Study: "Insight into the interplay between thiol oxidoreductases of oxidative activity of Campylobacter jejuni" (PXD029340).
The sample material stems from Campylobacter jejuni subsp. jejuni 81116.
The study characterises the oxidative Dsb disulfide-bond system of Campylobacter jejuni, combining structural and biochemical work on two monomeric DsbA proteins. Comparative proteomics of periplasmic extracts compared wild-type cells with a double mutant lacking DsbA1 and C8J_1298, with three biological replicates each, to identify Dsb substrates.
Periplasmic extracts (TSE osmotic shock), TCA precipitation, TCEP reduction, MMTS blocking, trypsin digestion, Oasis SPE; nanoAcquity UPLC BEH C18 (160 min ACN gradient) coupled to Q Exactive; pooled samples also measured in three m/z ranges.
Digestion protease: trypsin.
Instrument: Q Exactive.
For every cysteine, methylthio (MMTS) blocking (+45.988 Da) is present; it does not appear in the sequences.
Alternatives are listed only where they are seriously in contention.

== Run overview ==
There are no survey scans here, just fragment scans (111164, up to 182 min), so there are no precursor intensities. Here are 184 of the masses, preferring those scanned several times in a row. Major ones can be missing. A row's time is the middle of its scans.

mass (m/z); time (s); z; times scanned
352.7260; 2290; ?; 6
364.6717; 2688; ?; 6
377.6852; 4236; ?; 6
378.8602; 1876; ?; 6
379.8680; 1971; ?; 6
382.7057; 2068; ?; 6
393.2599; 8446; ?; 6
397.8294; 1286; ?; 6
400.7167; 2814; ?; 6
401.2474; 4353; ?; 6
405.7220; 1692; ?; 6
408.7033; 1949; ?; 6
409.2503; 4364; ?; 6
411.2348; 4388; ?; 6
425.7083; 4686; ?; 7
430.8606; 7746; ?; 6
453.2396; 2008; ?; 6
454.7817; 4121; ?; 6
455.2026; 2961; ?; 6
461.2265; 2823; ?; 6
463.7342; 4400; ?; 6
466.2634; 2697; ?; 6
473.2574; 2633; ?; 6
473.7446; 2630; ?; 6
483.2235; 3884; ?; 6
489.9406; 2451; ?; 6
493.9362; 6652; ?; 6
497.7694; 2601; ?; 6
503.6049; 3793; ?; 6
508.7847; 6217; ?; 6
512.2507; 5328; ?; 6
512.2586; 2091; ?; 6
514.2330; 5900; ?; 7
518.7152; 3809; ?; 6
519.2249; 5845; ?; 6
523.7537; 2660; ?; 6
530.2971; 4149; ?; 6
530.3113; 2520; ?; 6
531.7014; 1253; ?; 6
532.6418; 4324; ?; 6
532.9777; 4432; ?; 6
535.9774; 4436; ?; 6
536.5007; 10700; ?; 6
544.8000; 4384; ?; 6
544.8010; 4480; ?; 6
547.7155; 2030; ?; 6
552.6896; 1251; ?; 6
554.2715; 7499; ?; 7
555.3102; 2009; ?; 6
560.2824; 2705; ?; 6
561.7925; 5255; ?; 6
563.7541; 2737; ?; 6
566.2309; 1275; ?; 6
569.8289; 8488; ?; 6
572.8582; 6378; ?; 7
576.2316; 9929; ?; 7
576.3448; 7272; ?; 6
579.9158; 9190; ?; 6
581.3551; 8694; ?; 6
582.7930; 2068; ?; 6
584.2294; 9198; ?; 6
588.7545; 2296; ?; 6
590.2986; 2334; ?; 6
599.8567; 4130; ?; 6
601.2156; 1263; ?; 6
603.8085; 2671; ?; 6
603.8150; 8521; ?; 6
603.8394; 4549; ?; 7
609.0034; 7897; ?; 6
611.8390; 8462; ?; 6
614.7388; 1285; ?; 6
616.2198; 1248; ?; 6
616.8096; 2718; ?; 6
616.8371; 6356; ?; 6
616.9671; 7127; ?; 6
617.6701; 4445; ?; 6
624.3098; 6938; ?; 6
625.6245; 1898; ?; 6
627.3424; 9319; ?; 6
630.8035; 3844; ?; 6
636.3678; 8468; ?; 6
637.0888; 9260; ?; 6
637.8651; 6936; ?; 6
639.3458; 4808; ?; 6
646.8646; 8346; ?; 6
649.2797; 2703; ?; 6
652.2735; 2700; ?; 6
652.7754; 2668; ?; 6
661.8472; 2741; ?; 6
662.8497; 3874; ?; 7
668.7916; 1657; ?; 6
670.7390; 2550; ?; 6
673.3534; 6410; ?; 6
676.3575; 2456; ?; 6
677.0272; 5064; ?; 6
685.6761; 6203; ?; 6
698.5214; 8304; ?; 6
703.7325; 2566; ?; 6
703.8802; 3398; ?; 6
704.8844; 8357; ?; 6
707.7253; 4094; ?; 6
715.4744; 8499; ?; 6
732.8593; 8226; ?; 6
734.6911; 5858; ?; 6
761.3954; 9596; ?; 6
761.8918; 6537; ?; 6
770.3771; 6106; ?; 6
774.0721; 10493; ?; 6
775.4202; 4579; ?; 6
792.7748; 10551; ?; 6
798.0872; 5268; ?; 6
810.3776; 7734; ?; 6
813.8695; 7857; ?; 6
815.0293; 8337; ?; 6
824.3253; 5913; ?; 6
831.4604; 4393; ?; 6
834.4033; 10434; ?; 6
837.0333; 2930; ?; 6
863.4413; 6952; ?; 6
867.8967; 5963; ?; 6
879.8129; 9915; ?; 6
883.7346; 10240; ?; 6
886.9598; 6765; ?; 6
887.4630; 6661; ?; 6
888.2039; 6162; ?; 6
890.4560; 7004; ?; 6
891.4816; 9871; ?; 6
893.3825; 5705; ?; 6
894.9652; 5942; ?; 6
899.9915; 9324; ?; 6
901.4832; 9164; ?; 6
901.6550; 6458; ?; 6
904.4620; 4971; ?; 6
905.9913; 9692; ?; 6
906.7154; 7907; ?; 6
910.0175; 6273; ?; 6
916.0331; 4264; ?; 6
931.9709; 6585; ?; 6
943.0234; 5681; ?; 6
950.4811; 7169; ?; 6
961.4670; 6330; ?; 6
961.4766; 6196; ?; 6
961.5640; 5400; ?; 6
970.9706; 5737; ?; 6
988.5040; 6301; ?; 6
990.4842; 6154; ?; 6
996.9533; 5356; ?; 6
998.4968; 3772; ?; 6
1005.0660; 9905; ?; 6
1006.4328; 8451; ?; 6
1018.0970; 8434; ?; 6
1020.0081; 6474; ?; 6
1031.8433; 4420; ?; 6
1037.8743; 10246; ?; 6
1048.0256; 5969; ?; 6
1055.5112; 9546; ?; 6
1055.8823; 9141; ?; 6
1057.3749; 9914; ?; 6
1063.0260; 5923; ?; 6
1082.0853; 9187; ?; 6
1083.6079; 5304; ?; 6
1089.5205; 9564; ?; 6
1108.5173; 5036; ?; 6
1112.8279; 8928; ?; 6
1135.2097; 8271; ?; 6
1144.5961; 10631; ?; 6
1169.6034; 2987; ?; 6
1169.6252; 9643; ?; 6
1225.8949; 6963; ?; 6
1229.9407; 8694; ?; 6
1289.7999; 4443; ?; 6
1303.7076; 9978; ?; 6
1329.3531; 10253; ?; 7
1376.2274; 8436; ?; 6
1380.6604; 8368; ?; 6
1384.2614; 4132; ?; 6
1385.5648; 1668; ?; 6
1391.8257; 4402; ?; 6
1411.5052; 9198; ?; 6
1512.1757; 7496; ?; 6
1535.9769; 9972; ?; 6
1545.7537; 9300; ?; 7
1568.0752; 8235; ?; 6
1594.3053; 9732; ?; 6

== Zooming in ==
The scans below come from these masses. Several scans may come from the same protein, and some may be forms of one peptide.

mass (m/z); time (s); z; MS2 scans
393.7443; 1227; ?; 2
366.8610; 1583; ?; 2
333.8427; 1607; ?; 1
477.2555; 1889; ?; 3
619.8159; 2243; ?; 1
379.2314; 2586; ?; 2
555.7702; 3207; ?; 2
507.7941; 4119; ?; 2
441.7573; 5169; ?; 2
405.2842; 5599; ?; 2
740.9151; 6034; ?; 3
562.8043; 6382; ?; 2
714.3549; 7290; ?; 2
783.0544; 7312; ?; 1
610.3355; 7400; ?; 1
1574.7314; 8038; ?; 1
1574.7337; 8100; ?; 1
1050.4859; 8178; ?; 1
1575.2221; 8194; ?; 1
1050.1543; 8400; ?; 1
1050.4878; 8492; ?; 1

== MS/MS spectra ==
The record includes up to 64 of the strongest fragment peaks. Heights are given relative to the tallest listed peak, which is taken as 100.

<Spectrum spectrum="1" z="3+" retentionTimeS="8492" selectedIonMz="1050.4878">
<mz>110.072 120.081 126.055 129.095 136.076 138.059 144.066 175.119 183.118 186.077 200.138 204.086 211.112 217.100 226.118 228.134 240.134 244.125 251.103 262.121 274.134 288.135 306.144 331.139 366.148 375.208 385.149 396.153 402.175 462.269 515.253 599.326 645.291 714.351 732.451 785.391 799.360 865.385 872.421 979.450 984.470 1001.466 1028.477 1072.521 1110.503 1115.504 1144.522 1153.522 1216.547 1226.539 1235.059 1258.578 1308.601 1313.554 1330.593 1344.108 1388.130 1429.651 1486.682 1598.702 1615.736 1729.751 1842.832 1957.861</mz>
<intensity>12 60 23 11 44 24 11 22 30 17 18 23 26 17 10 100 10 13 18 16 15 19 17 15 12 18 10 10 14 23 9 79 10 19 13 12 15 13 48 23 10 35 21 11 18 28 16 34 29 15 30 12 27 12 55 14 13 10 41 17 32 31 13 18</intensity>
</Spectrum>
Marked peaks: 175.119 [y1] | 462.269 [y4] | 599.326 [y5] | 714.351 [y6] | 785.391 [y7] | 872.421 [y8] | 1001.466 [y9] | 1115.504 [y10] | 1216.547 [y11] | 1330.593 [y12] | 1429.651 [y13] | 1486.682 [y14] | 1729.751 [y16] | 865.385 [y16^2+] | 1842.832 [y17] | 1028.477 [y19^2+] | 1153.522 [y21^2+] | 1235.059 [y22^2+] | 1308.601 [y23^2+] | 228.134 [b2] | 375.208 [b3] | 1344.108 [b24^2+] | 1313.554 [y12-NH3] | 799.360 [y15-NH3^2+] | 1144.522 [y21-H2O^2+] | 1226.539 [y22-NH3^2+] | 211.112 [b2-NH3] | 515.253 [b5-H2O] | 200.138 [a2] | 251.103 [YS internal] | 288.135 [FSA-H2O internal] | 306.144 [FSA internal] | 110.072 [H immonium] | 120.081 [F immonium] | 136.076 [Y immonium]
Assignment: LNFSAFYSYVNLDQGVNTNESADHSTVR as its M+1 isotope
Est. probability: 90%
Close rivals: none found
Source protein: Major outer membrane protein (porA, P80672)

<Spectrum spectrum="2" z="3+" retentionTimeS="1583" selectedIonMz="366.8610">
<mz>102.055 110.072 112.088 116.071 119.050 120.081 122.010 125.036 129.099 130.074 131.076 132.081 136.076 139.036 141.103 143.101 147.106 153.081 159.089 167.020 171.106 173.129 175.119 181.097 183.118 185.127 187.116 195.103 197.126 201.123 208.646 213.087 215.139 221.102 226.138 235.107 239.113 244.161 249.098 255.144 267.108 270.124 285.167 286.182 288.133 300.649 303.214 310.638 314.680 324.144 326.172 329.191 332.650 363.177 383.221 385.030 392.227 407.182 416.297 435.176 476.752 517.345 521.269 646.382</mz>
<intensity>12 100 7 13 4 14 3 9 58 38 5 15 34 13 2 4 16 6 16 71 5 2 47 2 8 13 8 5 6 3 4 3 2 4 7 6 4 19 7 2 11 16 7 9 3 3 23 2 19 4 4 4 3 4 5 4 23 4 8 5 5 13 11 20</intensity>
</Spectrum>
Marked peaks: 175.119 [y1] | 303.214 [y2] | 416.297 [y3] | 517.345 [y4] | 646.382 [y5] | 392.227 [y6^2+] | 383.221 [y6-H2O^2+] | 476.752 [y7-NH3^2+] | 435.176 [b3-H2O] | 102.055 [a1] | 288.133 [a2] | 110.072 [H immonium] | 112.088 [R-NH3 immonium] | 159.089 [W immonium]
Assignment: EWHETLKR
Est. probability: 99%
Close rivals: none found
Source protein: Acetolactate synthase (D0Y30_02860, A0A5T2BG95)

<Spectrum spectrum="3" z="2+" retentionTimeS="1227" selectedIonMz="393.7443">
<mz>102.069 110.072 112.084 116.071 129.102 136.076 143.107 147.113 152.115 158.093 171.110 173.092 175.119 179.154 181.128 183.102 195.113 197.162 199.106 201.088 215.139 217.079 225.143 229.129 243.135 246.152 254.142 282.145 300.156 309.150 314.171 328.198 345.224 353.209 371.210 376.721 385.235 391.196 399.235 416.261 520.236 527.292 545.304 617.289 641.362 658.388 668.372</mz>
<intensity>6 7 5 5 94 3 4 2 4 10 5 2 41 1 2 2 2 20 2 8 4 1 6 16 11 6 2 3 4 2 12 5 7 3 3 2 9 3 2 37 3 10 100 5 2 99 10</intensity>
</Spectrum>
Marked peaks: 175.119 [y1] | 345.224 [y3] | 416.261 [y4] | 545.304 [y5] | 658.388 [y6] | 158.093 [y1-NH3] | 229.129 [y2-NH3] | 328.198 [y3-NH3] | 399.235 [y4-NH3] | 527.292 [y5-H2O] | 641.362 [y6-NH3] | 385.235 [prec-NH3^2+] | 173.092 [EA-CO internal] | 201.088 [EA internal] | 215.139 [LE-CO internal] | 243.135 [LE internal] | 282.145 [EAV-H2O internal] | 300.156 [EAV internal] | 314.171 [LEA internal]
Assignment: KLEAVAR
Est. probability: 99%
Close rivals: none found
Source protein: Major outer membrane protein (porA, P80672)

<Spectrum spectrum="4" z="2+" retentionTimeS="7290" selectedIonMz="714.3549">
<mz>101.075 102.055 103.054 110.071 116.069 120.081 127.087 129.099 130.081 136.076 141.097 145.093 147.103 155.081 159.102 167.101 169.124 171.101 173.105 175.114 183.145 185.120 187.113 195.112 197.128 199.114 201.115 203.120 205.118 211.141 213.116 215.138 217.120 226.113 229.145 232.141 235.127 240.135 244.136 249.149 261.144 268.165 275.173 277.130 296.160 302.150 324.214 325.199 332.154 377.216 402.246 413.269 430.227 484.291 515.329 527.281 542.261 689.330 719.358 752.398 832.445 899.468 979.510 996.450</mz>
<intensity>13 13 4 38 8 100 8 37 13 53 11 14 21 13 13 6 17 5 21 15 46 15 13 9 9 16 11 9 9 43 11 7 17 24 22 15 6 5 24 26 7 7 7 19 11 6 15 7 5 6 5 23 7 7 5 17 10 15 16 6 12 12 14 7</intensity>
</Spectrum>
Marked peaks: 275.173 [y3] | 719.358 [y7] | 832.445 [y8] | 979.510 [y9] | 155.081 [b2-H2O] | 302.150 [b3-H2O] | 102.055 [E immonium] | 120.081 [F immonium]
Assignment: TAFEFISDEIGAK
Est. probability: 90%
Close rivals: none found
Source protein: Histidine--tRNA ligase (hisS, A8FLH8)

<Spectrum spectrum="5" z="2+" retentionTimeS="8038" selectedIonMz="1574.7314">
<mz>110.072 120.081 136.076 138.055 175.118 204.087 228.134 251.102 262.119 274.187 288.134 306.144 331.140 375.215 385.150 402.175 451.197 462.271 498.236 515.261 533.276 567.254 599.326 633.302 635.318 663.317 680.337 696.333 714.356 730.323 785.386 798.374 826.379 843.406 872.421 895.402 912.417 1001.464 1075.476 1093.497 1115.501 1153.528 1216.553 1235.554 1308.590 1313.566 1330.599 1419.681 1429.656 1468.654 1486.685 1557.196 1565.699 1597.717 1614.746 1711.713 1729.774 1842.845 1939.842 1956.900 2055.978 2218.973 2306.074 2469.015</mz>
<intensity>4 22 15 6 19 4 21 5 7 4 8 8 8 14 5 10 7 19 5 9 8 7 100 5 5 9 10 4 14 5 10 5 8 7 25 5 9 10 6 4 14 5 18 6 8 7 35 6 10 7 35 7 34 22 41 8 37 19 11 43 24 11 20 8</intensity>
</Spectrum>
Marked peaks: 175.118 [y1] | 274.187 [y2] | 462.271 [y4] | 599.326 [y5] | 714.356 [y6] | 785.386 [y7] | 872.421 [y8] | 1001.464 [y9] | 1115.501 [y10] | 1216.553 [y11] | 1330.599 [y12] | 1429.656 [y13] | 1486.685 [y14] | 1614.746 [y15] | 1729.774 [y16] | 1842.845 [y17] | 1956.900 [y18] | 2055.978 [y19] | 2306.074 [y21] | 1153.528 [y21^2+] | 1308.590 [y23^2+] | 228.134 [b2] | 533.276 [b5] | 680.337 [b6] | 843.406 [b7] | 1093.497 [b9] | 1419.681 [b12] | 696.333 [y6-H2O] | 1313.566 [y12-NH3] | 1468.654 [y14-H2O] | 1597.717 [y15-NH3] | 1939.842 [y18-NH3] | 515.261 [b5-H2O] | 663.317 [b6-NH3] | 826.379 [b7-NH3] | 912.417 [b8-H2O] | 1075.476 [b9-H2O] | 1565.699 [prec-H2O^2+] | 251.102 [YS internal] | 262.119 [NF internal] | 288.134 [FSA-H2O internal] | 306.144 [FSA internal] | 110.072 [H immonium] | 120.081 [F immonium] | 136.076 [Y immonium]
Assignment: LNFSAFYSYVNLDQGVNTNESADHSTVR
Est. probability: 99%
Close rivals: none found
Source protein: Major outer membrane protein (porA, P80672)

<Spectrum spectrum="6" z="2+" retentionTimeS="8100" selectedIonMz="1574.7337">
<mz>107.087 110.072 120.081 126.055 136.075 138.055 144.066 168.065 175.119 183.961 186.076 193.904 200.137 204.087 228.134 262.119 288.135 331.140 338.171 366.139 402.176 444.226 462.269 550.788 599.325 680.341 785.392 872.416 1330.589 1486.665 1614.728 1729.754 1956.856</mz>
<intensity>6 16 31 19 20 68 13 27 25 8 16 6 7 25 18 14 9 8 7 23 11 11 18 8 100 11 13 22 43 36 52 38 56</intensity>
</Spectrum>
The same precursor as scan 5. Shared peaks include scan 5's y4, y5, y7, y8, y12, y14, y15 and y16.
Marked peaks: 175.119 [y1] | 462.269 [y4] | 599.325 [y5] | 785.392 [y7] | 872.416 [y8] | 1330.589 [y12] | 1486.665 [y14] | 1614.728 [y15] | 1729.754 [y16] | 228.134 [b2] | 680.341 [b6] | 444.226 [b4-H2O] | 200.137 [a2] | 262.119 [NF internal] | 110.072 [H immonium] | 120.081 [F immonium] | 136.075 [Y immonium]
Assignment: LNFSAFYSYVNLDQGVNTNESADHSTVR
Est. probability: 90%
Close rivals: none found
Source protein: Major outer membrane protein (porA, P80672)

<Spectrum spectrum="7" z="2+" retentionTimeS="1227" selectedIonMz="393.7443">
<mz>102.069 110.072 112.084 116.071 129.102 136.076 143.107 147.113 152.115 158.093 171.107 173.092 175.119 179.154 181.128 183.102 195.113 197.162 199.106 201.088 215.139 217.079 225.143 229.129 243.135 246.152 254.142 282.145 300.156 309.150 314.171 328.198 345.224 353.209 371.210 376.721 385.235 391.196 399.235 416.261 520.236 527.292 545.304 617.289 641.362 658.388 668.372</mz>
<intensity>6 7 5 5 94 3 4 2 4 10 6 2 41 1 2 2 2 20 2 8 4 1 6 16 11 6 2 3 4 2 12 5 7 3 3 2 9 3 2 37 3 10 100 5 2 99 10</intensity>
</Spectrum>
The same precursor as scan 3 and at about the same time. Shared peaks include that scan's y1, y3, y4, y5 and y6.
Marked peaks: 175.119 [y1] | 345.224 [y3] | 416.261 [y4] | 545.304 [y5] | 658.388 [y6] | 158.093 [y1-NH3] | 229.129 [y2-NH3] | 328.198 [y3-NH3] | 399.235 [y4-NH3] | 527.292 [y5-H2O] | 641.362 [y6-NH3] | 385.235 [prec-NH3^2+] | 173.092 [EA-CO internal] | 201.088 [EA internal] | 215.139 [LE-CO internal] | 243.135 [LE internal] | 282.145 [EAV-H2O internal] | 300.156 [EAV internal] | 314.171 [LEA internal]
Assignment: KLEAVAR
Est. probability: 99%
Close rivals: none found
Source protein: Major outer membrane protein (porA, P80672)

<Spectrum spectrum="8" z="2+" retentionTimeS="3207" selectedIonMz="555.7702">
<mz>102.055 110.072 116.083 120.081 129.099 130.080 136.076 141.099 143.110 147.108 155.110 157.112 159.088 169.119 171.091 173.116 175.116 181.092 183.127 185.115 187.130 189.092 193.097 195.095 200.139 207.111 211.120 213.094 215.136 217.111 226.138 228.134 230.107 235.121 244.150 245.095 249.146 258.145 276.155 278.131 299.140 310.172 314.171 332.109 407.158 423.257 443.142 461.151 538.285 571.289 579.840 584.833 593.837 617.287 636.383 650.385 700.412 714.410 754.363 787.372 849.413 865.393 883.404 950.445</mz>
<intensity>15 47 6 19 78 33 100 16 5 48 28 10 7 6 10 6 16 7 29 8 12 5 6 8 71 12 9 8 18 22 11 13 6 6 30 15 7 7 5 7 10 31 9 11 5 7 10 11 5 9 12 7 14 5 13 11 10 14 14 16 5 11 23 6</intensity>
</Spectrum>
Marked peaks: 310.172 [y2] | 423.257 [y3] | 538.285 [y4] | 754.363 [y6] | 883.404 [y7] | 228.134 [b2] | 865.393 [y7-H2O] | 200.139 [a2] | 332.109 [SED internal] | 461.151 [ESED internal] | 102.055 [E immonium] | 136.076 [Y immonium]
Assignment: NIESEDIYK
Est. probability: 80%
Close rivals: something unlisted - 20%
Source protein: Uncharacterized protein (FH034_07670, A0A5C4YCQ5), if the peptide is right

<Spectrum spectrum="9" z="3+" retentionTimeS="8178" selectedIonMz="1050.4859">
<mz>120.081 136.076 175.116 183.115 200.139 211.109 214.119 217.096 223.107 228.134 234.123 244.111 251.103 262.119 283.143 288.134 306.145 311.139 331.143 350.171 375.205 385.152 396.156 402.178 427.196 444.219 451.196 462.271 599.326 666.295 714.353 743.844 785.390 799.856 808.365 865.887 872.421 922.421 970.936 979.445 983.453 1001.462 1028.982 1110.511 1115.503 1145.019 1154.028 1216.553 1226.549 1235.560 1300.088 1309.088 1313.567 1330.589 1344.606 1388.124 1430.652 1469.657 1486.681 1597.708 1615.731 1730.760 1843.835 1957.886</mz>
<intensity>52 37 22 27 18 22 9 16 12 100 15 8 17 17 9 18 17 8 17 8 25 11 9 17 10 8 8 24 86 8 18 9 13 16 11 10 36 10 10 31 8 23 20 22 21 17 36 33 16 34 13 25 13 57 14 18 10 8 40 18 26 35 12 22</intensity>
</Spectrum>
Marked peaks: 462.271 [y4] | 599.326 [y5] | 714.353 [y6] | 785.390 [y7] | 872.421 [y8] | 1001.462 [y9] | 666.295 [y12^2+] | 1430.652 [y13] | 1615.731 [y15] | 808.365 [y15^2+] | 1730.760 [y16] | 865.887 [y16^2+] | 1843.835 [y17] | 922.421 [y17^2+] | 1957.886 [y18] | 979.445 [y18^2+] | 1028.982 [y19^2+] | 1110.511 [y20^2+] | 1154.028 [y21^2+] | 1235.560 [y22^2+] | 1309.088 [y23^2+] | 228.134 [b2] | 375.205 [b3] | 1344.606 [b24^2+] | 1388.124 [b25^2+] | 983.453 [y9-H2O] | 1313.567 [y12-H2O] | 1469.657 [y14-H2O] | 1597.708 [y15-H2O] | 799.856 [y15-NH3^2+] | 970.936 [y18-NH3^2+] | 1145.019 [y21-H2O^2+] | 1226.549 [y22-H2O^2+] | 1300.088 [y23-H2O^2+] | 211.109 [b2-NH3] | 200.139 [a2] | 214.119 [VN internal] | 223.107 [YS-CO internal] | 234.123 [NF-CO internal] | 251.103 [YS internal] | 262.119 [NF internal] | 283.143 [FY-CO internal] | 288.134 [FSA-H2O internal] | 306.145 [FSA internal] | 311.139 [FY internal] | 350.171 [SYV internal] | 120.081 [F immonium] | 136.076 [Y immonium]
Assignment: LNFSAFYSYVNLDQGVNTDESADHSTVR
Est. probability: 99%
Close rivals: none found
Source protein: Major outer membrane protein (porA, P80672) (or a close relative)

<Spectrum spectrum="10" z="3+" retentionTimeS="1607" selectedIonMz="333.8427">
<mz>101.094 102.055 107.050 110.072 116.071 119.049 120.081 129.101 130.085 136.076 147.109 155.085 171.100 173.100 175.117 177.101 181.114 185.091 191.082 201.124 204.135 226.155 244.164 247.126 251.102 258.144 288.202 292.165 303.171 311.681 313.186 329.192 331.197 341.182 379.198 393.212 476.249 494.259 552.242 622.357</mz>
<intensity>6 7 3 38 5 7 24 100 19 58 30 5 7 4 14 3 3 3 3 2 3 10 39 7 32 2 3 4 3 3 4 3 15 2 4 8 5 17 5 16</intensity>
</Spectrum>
Marked peaks: 244.164 [y2] | 331.197 [y3] | 494.259 [y4] | 622.357 [y5] | 311.681 [y5^2+] | 393.212 [y6^2+] | 129.101 [y1-H2O] | 130.085 [y1-NH3] | 226.155 [y2-H2O] | 313.186 [y3-H2O] | 476.249 [y4-H2O] | 303.171 [y5-NH3^2+] | 379.198 [KYS internal] | 136.076 [Y immonium]
Assignment: VDYKYSPK
Est. probability: 99%
Close rivals: none found
Source protein: Major outer membrane protein (porA, P80672)

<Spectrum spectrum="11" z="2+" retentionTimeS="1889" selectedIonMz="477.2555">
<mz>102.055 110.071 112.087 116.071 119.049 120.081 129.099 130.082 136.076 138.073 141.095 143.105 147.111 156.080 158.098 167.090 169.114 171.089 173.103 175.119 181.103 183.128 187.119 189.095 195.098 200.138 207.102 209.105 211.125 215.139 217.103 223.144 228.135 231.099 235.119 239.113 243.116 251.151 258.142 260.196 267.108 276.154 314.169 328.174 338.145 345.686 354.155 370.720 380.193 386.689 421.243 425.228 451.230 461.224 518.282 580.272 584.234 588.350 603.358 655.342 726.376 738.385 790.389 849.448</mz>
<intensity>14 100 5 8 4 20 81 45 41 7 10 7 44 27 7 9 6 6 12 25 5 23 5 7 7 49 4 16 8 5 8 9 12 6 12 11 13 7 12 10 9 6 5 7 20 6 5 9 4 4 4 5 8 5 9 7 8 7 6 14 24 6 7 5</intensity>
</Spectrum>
Marked peaks: 147.111 [y1] | 276.154 [y2] | 518.282 [y4] | 655.342 [y5] | 328.174 [y5^2+] | 726.376 [y6] | 228.135 [b2] | 258.142 [y2-H2O] | 200.138 [a2] | 338.145 [AHE internal] | 380.193 [HEL internal] | 451.230 [LAHE internal] | 102.055 [E immonium] | 110.071 [H immonium]
Assignment: NLAHELEK
Est. probability: 98%
Close rivals: none found
Source protein: Signal recognition particle receptor FtsY (ftsY, A0A5Y8YCF4)

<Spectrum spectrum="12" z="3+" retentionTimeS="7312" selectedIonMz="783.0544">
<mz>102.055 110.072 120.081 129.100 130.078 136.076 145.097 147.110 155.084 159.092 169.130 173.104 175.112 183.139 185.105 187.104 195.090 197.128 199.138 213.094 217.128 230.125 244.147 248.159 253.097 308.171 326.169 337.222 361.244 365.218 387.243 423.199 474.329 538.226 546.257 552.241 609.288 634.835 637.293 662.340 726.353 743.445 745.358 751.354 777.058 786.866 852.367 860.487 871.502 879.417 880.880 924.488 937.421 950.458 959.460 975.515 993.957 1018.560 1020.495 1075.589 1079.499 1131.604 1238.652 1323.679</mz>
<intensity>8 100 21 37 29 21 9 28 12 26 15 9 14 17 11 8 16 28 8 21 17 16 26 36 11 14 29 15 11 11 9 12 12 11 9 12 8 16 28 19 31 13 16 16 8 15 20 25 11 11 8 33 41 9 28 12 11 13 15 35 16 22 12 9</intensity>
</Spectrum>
Marked peaks: 248.159 [y2] | 361.244 [y3] | 474.329 [y4] | 975.515 [y8] | 1131.604 [y10] | 634.835 [y11^2+] | 1020.495 [y18^2+] | 726.353 [y19^3+] | 745.358 [y20^3+] | 308.171 [b3] | 423.199 [b4] | 538.226 [b5] | 637.293 [b6] | 879.417 [b8] | 950.458 [b9] | 1079.499 [b10] | 751.354 [b14^2+] | 786.866 [b15^2+] | 937.421 [b17^2+] | 993.957 [b18^2+] | 777.058 [prec-H2O^3+] | 102.055 [E immonium] | 110.072 [H immonium] | 159.092 [W immonium]
Assignment: LGHDDVLEAEHGVEAWDLLTK
Est. probability: 99%
Close rivals: none found
Source protein: Chemotaxis protein CheY homolog (cheY, A8FMH1)

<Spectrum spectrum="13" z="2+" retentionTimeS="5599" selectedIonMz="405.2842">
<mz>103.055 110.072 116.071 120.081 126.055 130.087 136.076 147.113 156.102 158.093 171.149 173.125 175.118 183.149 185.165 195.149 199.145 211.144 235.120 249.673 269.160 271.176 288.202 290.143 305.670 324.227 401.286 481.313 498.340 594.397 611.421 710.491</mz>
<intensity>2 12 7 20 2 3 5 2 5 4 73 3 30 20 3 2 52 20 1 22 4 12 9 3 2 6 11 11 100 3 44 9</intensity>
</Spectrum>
Marked peaks: 175.118 [y1] | 288.202 [y2] | 401.286 [y3] | 498.340 [y4] | 249.673 [y4^2+] | 611.421 [y5] | 710.491 [y6] | 199.145 [b2] | 158.093 [y1-NH3] | 271.176 [y2-NH3] | 481.313 [y4-NH3] | 594.397 [y5-NH3] | 171.149 [a2] | 183.149 [LP-CO internal] | 211.144 [LP internal] | 324.227 [LPI internal]
Assignment: VVLPILR
Est. probability: 50%
Close rivals: VVIPILR - 50%
Source protein: Enoyl-[acyl-carrier-protein] reductase [NADH] (DVI03_04665, A0AAD2QX47)

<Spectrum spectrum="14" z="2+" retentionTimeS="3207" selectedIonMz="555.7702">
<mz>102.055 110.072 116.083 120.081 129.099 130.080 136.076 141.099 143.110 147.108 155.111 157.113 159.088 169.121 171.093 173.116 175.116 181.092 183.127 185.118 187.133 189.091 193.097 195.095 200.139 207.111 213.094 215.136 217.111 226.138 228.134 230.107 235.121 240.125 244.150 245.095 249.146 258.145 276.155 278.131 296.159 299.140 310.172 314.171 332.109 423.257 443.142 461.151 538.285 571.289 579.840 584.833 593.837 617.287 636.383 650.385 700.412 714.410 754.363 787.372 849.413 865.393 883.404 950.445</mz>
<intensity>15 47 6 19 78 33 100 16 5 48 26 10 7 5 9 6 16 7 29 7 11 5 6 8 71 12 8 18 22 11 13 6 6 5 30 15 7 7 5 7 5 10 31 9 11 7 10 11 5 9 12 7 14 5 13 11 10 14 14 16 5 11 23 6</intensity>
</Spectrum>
Marked peaks: 310.172 [y2] | 423.257 [y3] | 538.285 [y4] | 754.363 [y6] | 883.404 [y7] | 228.134 [b2] | 865.393 [y7-H2O] | 200.139 [a2] | 332.109 [SED internal] | 461.151 [ESED internal] | 102.055 [E immonium] | 136.076 [Y immonium]
Assignment: NIESEDIYK
Est. probability: 80%
Close rivals: something unlisted - 20%
Source protein: Uncharacterized protein (FH034_07670, A0A5C4YCQ5), if the peptide is right

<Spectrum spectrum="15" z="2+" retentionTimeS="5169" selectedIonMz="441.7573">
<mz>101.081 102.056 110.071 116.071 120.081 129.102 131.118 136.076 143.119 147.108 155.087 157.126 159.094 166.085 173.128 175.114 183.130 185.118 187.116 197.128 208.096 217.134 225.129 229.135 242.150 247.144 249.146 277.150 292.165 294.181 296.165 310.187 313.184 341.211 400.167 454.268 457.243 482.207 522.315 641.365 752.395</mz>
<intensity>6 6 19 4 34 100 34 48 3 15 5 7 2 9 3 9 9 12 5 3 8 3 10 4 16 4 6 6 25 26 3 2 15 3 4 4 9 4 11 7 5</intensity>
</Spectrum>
Marked peaks: 166.085 [y1] | 294.181 [y2] | 457.243 [y3] | 641.365 [y5] | 242.150 [b2] | 313.184 [b3] | 277.150 [y2-NH3] | 752.395 [y6-NH3] | 120.081 [F immonium] | 136.076 [Y immonium]
Assignment: LQALYKF
Est. probability: 95%
Close rivals: none found
Source protein: Major outer membrane protein (porA, P80672)

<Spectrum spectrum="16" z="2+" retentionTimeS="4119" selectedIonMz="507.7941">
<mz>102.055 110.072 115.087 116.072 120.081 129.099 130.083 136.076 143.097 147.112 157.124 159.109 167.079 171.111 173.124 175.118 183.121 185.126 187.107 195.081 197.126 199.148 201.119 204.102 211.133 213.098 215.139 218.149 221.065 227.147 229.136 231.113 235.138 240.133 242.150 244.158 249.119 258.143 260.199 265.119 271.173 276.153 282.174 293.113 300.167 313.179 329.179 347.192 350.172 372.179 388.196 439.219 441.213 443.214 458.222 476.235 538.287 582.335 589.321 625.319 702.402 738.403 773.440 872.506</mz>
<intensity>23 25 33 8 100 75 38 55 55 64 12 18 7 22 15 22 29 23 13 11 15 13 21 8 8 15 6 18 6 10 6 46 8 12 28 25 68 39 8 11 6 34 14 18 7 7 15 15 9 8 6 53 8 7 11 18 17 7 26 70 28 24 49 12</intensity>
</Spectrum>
Marked peaks: 147.112 [y1] | 218.149 [y2] | 347.192 [y3] | 476.235 [y4] | 589.321 [y5] | 702.402 [y6] | 773.440 [y7] | 872.506 [y8] | 242.150 [b3] | 329.179 [y3-H2O] | 458.222 [y4-H2O] | 115.087 [a2] | 372.179 [LEE internal] | 443.214 [LEEA internal] | 102.055 [E immonium]
Assignment: AAVALLEEAK
Est. probability: 99%
Close rivals: none found
Source protein: HDOD domain-containing protein (B5Y32_01145, A0A1S2U355)

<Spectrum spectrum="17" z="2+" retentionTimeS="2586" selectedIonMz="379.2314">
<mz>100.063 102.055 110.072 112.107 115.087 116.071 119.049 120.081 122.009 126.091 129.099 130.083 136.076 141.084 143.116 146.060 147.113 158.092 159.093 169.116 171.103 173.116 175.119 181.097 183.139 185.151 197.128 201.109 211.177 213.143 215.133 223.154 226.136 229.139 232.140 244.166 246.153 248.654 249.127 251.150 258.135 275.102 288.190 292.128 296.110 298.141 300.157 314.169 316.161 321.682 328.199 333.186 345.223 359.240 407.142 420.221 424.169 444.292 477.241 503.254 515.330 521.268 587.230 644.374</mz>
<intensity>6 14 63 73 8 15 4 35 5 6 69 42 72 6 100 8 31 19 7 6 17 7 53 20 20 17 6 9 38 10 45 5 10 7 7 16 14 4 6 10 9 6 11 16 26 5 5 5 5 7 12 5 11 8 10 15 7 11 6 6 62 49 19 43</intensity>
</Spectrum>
Marked peaks: 175.119 [y1] | 232.140 [y2] | 345.223 [y3] | 444.292 [y4] | 515.330 [y5] | 644.374 [y6] | 314.169 [b3] | 158.092 [y1-NH3] | 328.199 [y3-NH3] | 102.055 [E immonium]
Assignment: IEAVLGR
Est. probability: 95%
Close rivals: none found
Source protein: Uncharacterized protein (FH034_07670, A0A5C4YCQ5)

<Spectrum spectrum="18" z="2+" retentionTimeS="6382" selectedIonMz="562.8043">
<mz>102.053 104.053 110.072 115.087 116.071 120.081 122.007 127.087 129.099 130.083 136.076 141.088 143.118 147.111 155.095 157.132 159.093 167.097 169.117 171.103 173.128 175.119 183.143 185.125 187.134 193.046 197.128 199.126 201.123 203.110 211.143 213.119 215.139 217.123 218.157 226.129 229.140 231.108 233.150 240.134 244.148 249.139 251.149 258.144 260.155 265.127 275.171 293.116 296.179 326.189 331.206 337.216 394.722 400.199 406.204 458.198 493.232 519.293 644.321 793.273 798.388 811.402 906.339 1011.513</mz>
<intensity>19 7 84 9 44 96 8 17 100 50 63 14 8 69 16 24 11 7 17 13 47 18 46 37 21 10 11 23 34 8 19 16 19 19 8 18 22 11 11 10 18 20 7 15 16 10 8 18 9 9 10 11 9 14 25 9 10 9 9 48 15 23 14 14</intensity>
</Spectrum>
Marked peaks: 147.111 [y1] | 275.171 [y2] | 519.293 [y4] | 260.155 [y4^2+] | 811.402 [y6] | 406.204 [y6^2+] | 1011.513 [y8] | 201.123 [b2] | 258.144 [y2-NH3] | 173.128 [a2] | 493.232 [SIYE internal] | 104.053 [M immonium] | 136.076 [Y immonium]
Assignment: ISIYEIMQK
Est. probability: 80%
Close rivals: something unlisted - 20%
Source protein: N-acetylneuraminate synthase (HS6.11, P0DY06), if the peptide is right

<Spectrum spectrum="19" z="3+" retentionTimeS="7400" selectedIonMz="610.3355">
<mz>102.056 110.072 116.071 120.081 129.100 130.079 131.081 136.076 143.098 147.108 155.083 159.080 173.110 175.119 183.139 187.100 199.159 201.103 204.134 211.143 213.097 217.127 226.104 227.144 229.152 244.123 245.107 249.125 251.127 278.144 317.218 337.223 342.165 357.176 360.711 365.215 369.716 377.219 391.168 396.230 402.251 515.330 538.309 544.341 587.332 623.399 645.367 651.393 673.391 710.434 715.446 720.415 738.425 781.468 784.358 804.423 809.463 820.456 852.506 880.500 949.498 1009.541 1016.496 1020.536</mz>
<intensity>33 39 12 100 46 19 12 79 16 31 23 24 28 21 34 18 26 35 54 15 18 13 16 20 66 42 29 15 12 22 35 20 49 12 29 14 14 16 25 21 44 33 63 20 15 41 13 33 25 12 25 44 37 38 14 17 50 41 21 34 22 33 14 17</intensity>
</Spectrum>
Marked peaks: 204.134 [y2] | 317.218 [y3] | 544.341 [y5] | 673.391 [y6] | 820.456 [y7] | 949.498 [y8] | 1020.536 [y9] | 538.309 [b6] | 651.393 [b7] | 738.425 [b8] | 369.716 [b8^2+] | 809.463 [b9] | 880.500 [b10] | 1009.541 [b11] | 720.415 [b8-H2O] | 360.711 [b8-H2O^2+] | 396.230 [b9-H2O^2+] | 804.423 [b16-H2O^2+] | 623.399 [a7] | 710.434 [a8] | 781.468 [a9] | 852.506 [a10] | 357.176 [ENI internal] | 102.056 [E immonium] | 120.081 [F immonium]
Assignment: RPGLGGISAAEFENILGK
Est. probability: 99%
Close rivals: none found
Source protein: N-acetylneuraminate synthase (HS6.11, P0DY06)

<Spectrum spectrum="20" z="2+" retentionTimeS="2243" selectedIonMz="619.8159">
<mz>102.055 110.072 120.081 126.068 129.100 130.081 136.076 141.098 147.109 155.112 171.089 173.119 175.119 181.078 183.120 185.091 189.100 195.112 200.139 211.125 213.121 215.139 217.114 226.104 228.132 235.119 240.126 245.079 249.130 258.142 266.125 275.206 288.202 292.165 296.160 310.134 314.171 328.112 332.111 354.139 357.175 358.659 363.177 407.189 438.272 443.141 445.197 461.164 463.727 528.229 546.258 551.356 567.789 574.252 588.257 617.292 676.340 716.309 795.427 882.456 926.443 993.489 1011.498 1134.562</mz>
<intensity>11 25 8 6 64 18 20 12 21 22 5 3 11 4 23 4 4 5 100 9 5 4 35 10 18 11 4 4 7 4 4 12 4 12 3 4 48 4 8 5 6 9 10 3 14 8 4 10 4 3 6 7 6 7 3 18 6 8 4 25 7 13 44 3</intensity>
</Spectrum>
Marked peaks: 275.206 [y2] | 438.272 [y3] | 551.356 [y4] | 795.427 [y6] | 882.456 [y7] | 1011.498 [y8] | 228.132 [b2] | 357.175 [b3] | 993.489 [y8-H2O] | 200.139 [a2] | 332.111 [SED internal] | 102.055 [E immonium] | 136.076 [Y immonium]
Assignment: NIESEDIYKK
Est. probability: 99%
Close rivals: none found
Source protein: Uncharacterized protein (FH034_07670, A0A5C4YCQ5)

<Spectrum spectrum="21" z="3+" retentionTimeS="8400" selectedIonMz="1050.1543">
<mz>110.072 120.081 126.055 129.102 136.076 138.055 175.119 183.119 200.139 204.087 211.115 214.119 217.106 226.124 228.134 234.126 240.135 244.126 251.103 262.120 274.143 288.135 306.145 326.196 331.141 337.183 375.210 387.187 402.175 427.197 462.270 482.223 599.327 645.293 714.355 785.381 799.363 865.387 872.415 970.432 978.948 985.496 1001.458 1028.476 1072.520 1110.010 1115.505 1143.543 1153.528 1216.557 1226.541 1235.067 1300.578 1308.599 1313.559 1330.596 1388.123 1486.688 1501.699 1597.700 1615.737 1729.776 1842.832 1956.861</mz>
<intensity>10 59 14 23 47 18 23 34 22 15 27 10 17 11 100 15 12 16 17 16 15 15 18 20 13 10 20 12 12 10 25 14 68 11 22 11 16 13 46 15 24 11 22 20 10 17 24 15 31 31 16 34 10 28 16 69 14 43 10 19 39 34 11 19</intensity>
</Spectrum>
The same neutral mass as scan 5, at another charge, but 6 min later. Shared peaks include scan 5's y10, y11, y12, y14, y16, y17, y21^2+ and y23^2+.
Marked peaks: 175.119 [y1] | 462.270 [y4] | 599.327 [y5] | 714.355 [y6] | 785.381 [y7] | 872.415 [y8] | 1001.458 [y9] | 1115.505 [y10] | 1216.557 [y11] | 1330.596 [y12] | 1486.688 [y14] | 1729.776 [y16] | 865.387 [y16^2+] | 1842.832 [y17] | 978.948 [y18^2+] | 1028.476 [y19^2+] | 1110.010 [y20^2+] | 1153.528 [y21^2+] | 1235.067 [y22^2+] | 1308.599 [y23^2+] | 228.134 [b2] | 375.210 [b3] | 1313.559 [y12-NH3] | 1597.700 [y15-NH3] | 799.363 [y15-NH3^2+] | 970.432 [y18-NH3^2+] | 1226.541 [y22-NH3^2+] | 200.139 [a2] | 214.119 [VN internal] | 251.103 [YS internal] | 262.120 [NF internal] | 288.135 [FSA-H2O internal] | 306.145 [FSA internal] | 110.072 [H immonium] | 120.081 [F immonium] | 136.076 [Y immonium]
Assignment: LNFSAFYSYVNLDQGVNTNESADHSTVR
Est. probability: 99%
Close rivals: none found
Source protein: Major outer membrane protein (porA, P80672)

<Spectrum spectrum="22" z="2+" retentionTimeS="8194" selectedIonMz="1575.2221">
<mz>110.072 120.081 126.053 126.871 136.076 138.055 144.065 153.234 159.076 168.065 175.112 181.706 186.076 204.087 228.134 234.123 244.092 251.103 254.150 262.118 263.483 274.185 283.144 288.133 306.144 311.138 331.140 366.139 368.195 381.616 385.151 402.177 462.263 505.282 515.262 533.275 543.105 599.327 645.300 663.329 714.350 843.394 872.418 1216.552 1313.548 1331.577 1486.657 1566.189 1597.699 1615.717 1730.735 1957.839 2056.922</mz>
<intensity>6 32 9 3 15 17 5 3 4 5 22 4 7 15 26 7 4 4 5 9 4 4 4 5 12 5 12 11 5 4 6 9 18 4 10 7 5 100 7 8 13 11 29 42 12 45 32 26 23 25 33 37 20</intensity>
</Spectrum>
The same neutral mass as scan 9, at another charge and at about the same time. Recurring here: scan 9's b2, y4, y5, y6, y8, y15 and y16.
Marked peaks: 274.185 [y2] | 462.263 [y4] | 599.327 [y5] | 714.350 [y6] | 872.418 [y8] | 1331.577 [y12] | 1615.717 [y15] | 1730.735 [y16] | 1957.839 [y18] | 2056.922 [y19] | 228.134 [b2] | 533.275 [b5] | 843.394 [b7] | 1313.548 [y12-H2O] | 1597.699 [y15-H2O] | 515.262 [b5-H2O] | 1566.189 [prec-H2O^2+] | 159.076 [SA internal] | 234.123 [NF-CO internal] | 244.092 [DQ internal] | 251.103 [YS internal] | 262.118 [NF internal] | 283.144 [FY-CO internal] | 288.133 [FSA-H2O internal] | 306.144 [FSA internal] | 311.138 [FY internal] | 110.072 [H immonium] | 120.081 [F immonium] | 136.076 [Y immonium]
Assignment: LNFSAFYSYVNLDQGVNTDESADHSTVR
Est. probability: 90%
Close rivals: none found
Source protein: Major outer membrane protein (porA, P80672) (or a close relative)

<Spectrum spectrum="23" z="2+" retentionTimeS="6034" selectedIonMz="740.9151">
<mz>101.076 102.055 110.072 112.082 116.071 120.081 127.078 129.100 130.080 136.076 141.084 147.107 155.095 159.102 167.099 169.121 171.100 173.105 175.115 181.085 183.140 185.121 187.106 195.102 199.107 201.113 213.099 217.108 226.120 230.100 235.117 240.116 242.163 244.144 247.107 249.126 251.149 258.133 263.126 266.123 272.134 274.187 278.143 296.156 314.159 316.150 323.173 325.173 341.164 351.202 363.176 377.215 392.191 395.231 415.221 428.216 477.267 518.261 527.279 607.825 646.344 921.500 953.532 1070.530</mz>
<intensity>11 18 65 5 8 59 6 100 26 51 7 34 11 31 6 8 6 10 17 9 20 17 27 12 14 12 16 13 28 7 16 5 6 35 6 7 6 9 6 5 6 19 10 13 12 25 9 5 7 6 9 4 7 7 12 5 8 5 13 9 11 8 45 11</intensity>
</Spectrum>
Marked peaks: 646.344 [y6] | 953.532 [y9] | 477.267 [y9^2+] | 187.106 [b2] | 316.150 [b3] | 415.221 [b4] | 102.055 [E immonium]
Assignment: SVEVLPPLPDTVSK
Est. probability: 50%
Close rivals: something unlisted - 50%
Source protein: HDOD domain-containing protein (B5Y32_01145, A0A1S2U355), if the peptide is right

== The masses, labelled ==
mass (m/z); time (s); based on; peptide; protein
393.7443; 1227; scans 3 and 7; KLEAVAR; porA
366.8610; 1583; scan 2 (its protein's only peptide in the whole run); EWHETLKR; Acetolactate synthase (A0A5T2BG95) (rests on one peptide)
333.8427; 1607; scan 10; VDYKYSPK; porA
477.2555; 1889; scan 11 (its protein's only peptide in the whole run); NLAHELEK; ftsY (rests on one peptide)
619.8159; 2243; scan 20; NIESEDIYKK; Uncharacterized protein (A0A5C4YCQ5)
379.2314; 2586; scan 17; IEAVLGR; Uncharacterized protein (A0A5C4YCQ5)
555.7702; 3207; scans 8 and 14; NIESEDIYK (uncertain); Uncharacterized protein (A0A5C4YCQ5), if the peptide is right
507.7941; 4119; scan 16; AAVALLEEAK; HDOD domain-containing protein (A0A1S2U355)
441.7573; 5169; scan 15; LQALYKF; porA
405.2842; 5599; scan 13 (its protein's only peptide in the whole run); VVLPILR (I or L uncertain); Enoyl-[acyl-carrier-protein] reductase [NADH] (A0AAD2QX47) (rests on one peptide)
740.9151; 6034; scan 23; SVEVLPPLPDTVSK (uncertain); HDOD domain-containing protein (A0A1S2U355), if the peptide is right
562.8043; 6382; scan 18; ISIYEIMQK (uncertain); HS6.11, if the peptide is right
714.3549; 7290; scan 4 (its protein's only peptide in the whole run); TAFEFISDEIGAK; hisS (rests on one peptide)
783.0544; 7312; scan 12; LGHDDVLEAEHGVEAWDLLTK; cheY
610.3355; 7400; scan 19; RPGLGGISAAEFENILGK; HS6.11
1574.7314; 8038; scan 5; LNFSAFYSYVNLDQGVNTNESADHSTVR; porA
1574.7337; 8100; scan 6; LNFSAFYSYVNLDQGVNTNESADHSTVR; porA
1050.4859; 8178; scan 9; LNFSAFYSYVNLDQGVNTDESADHSTVR; porA (or a close relative)
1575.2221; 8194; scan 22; LNFSAFYSYVNLDQGVNTDESADHSTVR; porA (or a close relative)
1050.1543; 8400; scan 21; LNFSAFYSYVNLDQGVNTNESADHSTVR; porA
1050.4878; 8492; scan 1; LNFSAFYSYVNLDQGVNTNESADHSTVR as its M+1 isotope; porA

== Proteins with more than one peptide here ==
- Scans 1, 3, 5, 6, 7, 9, 10, 15, 21 and 22: 5 peptides of Major outer membrane protein (porA, P80672). These scans cover residues 375-424 of its 424 residues. 1 of the peptides could also come from a close relative.
- Scans 17 and 20: 2 peptides of Uncharacterized protein (FH034_07670, A0A5C4YCQ5). These scans cover residues 60-76 of its 76 residues. Scans 8 and 14 may belong here too.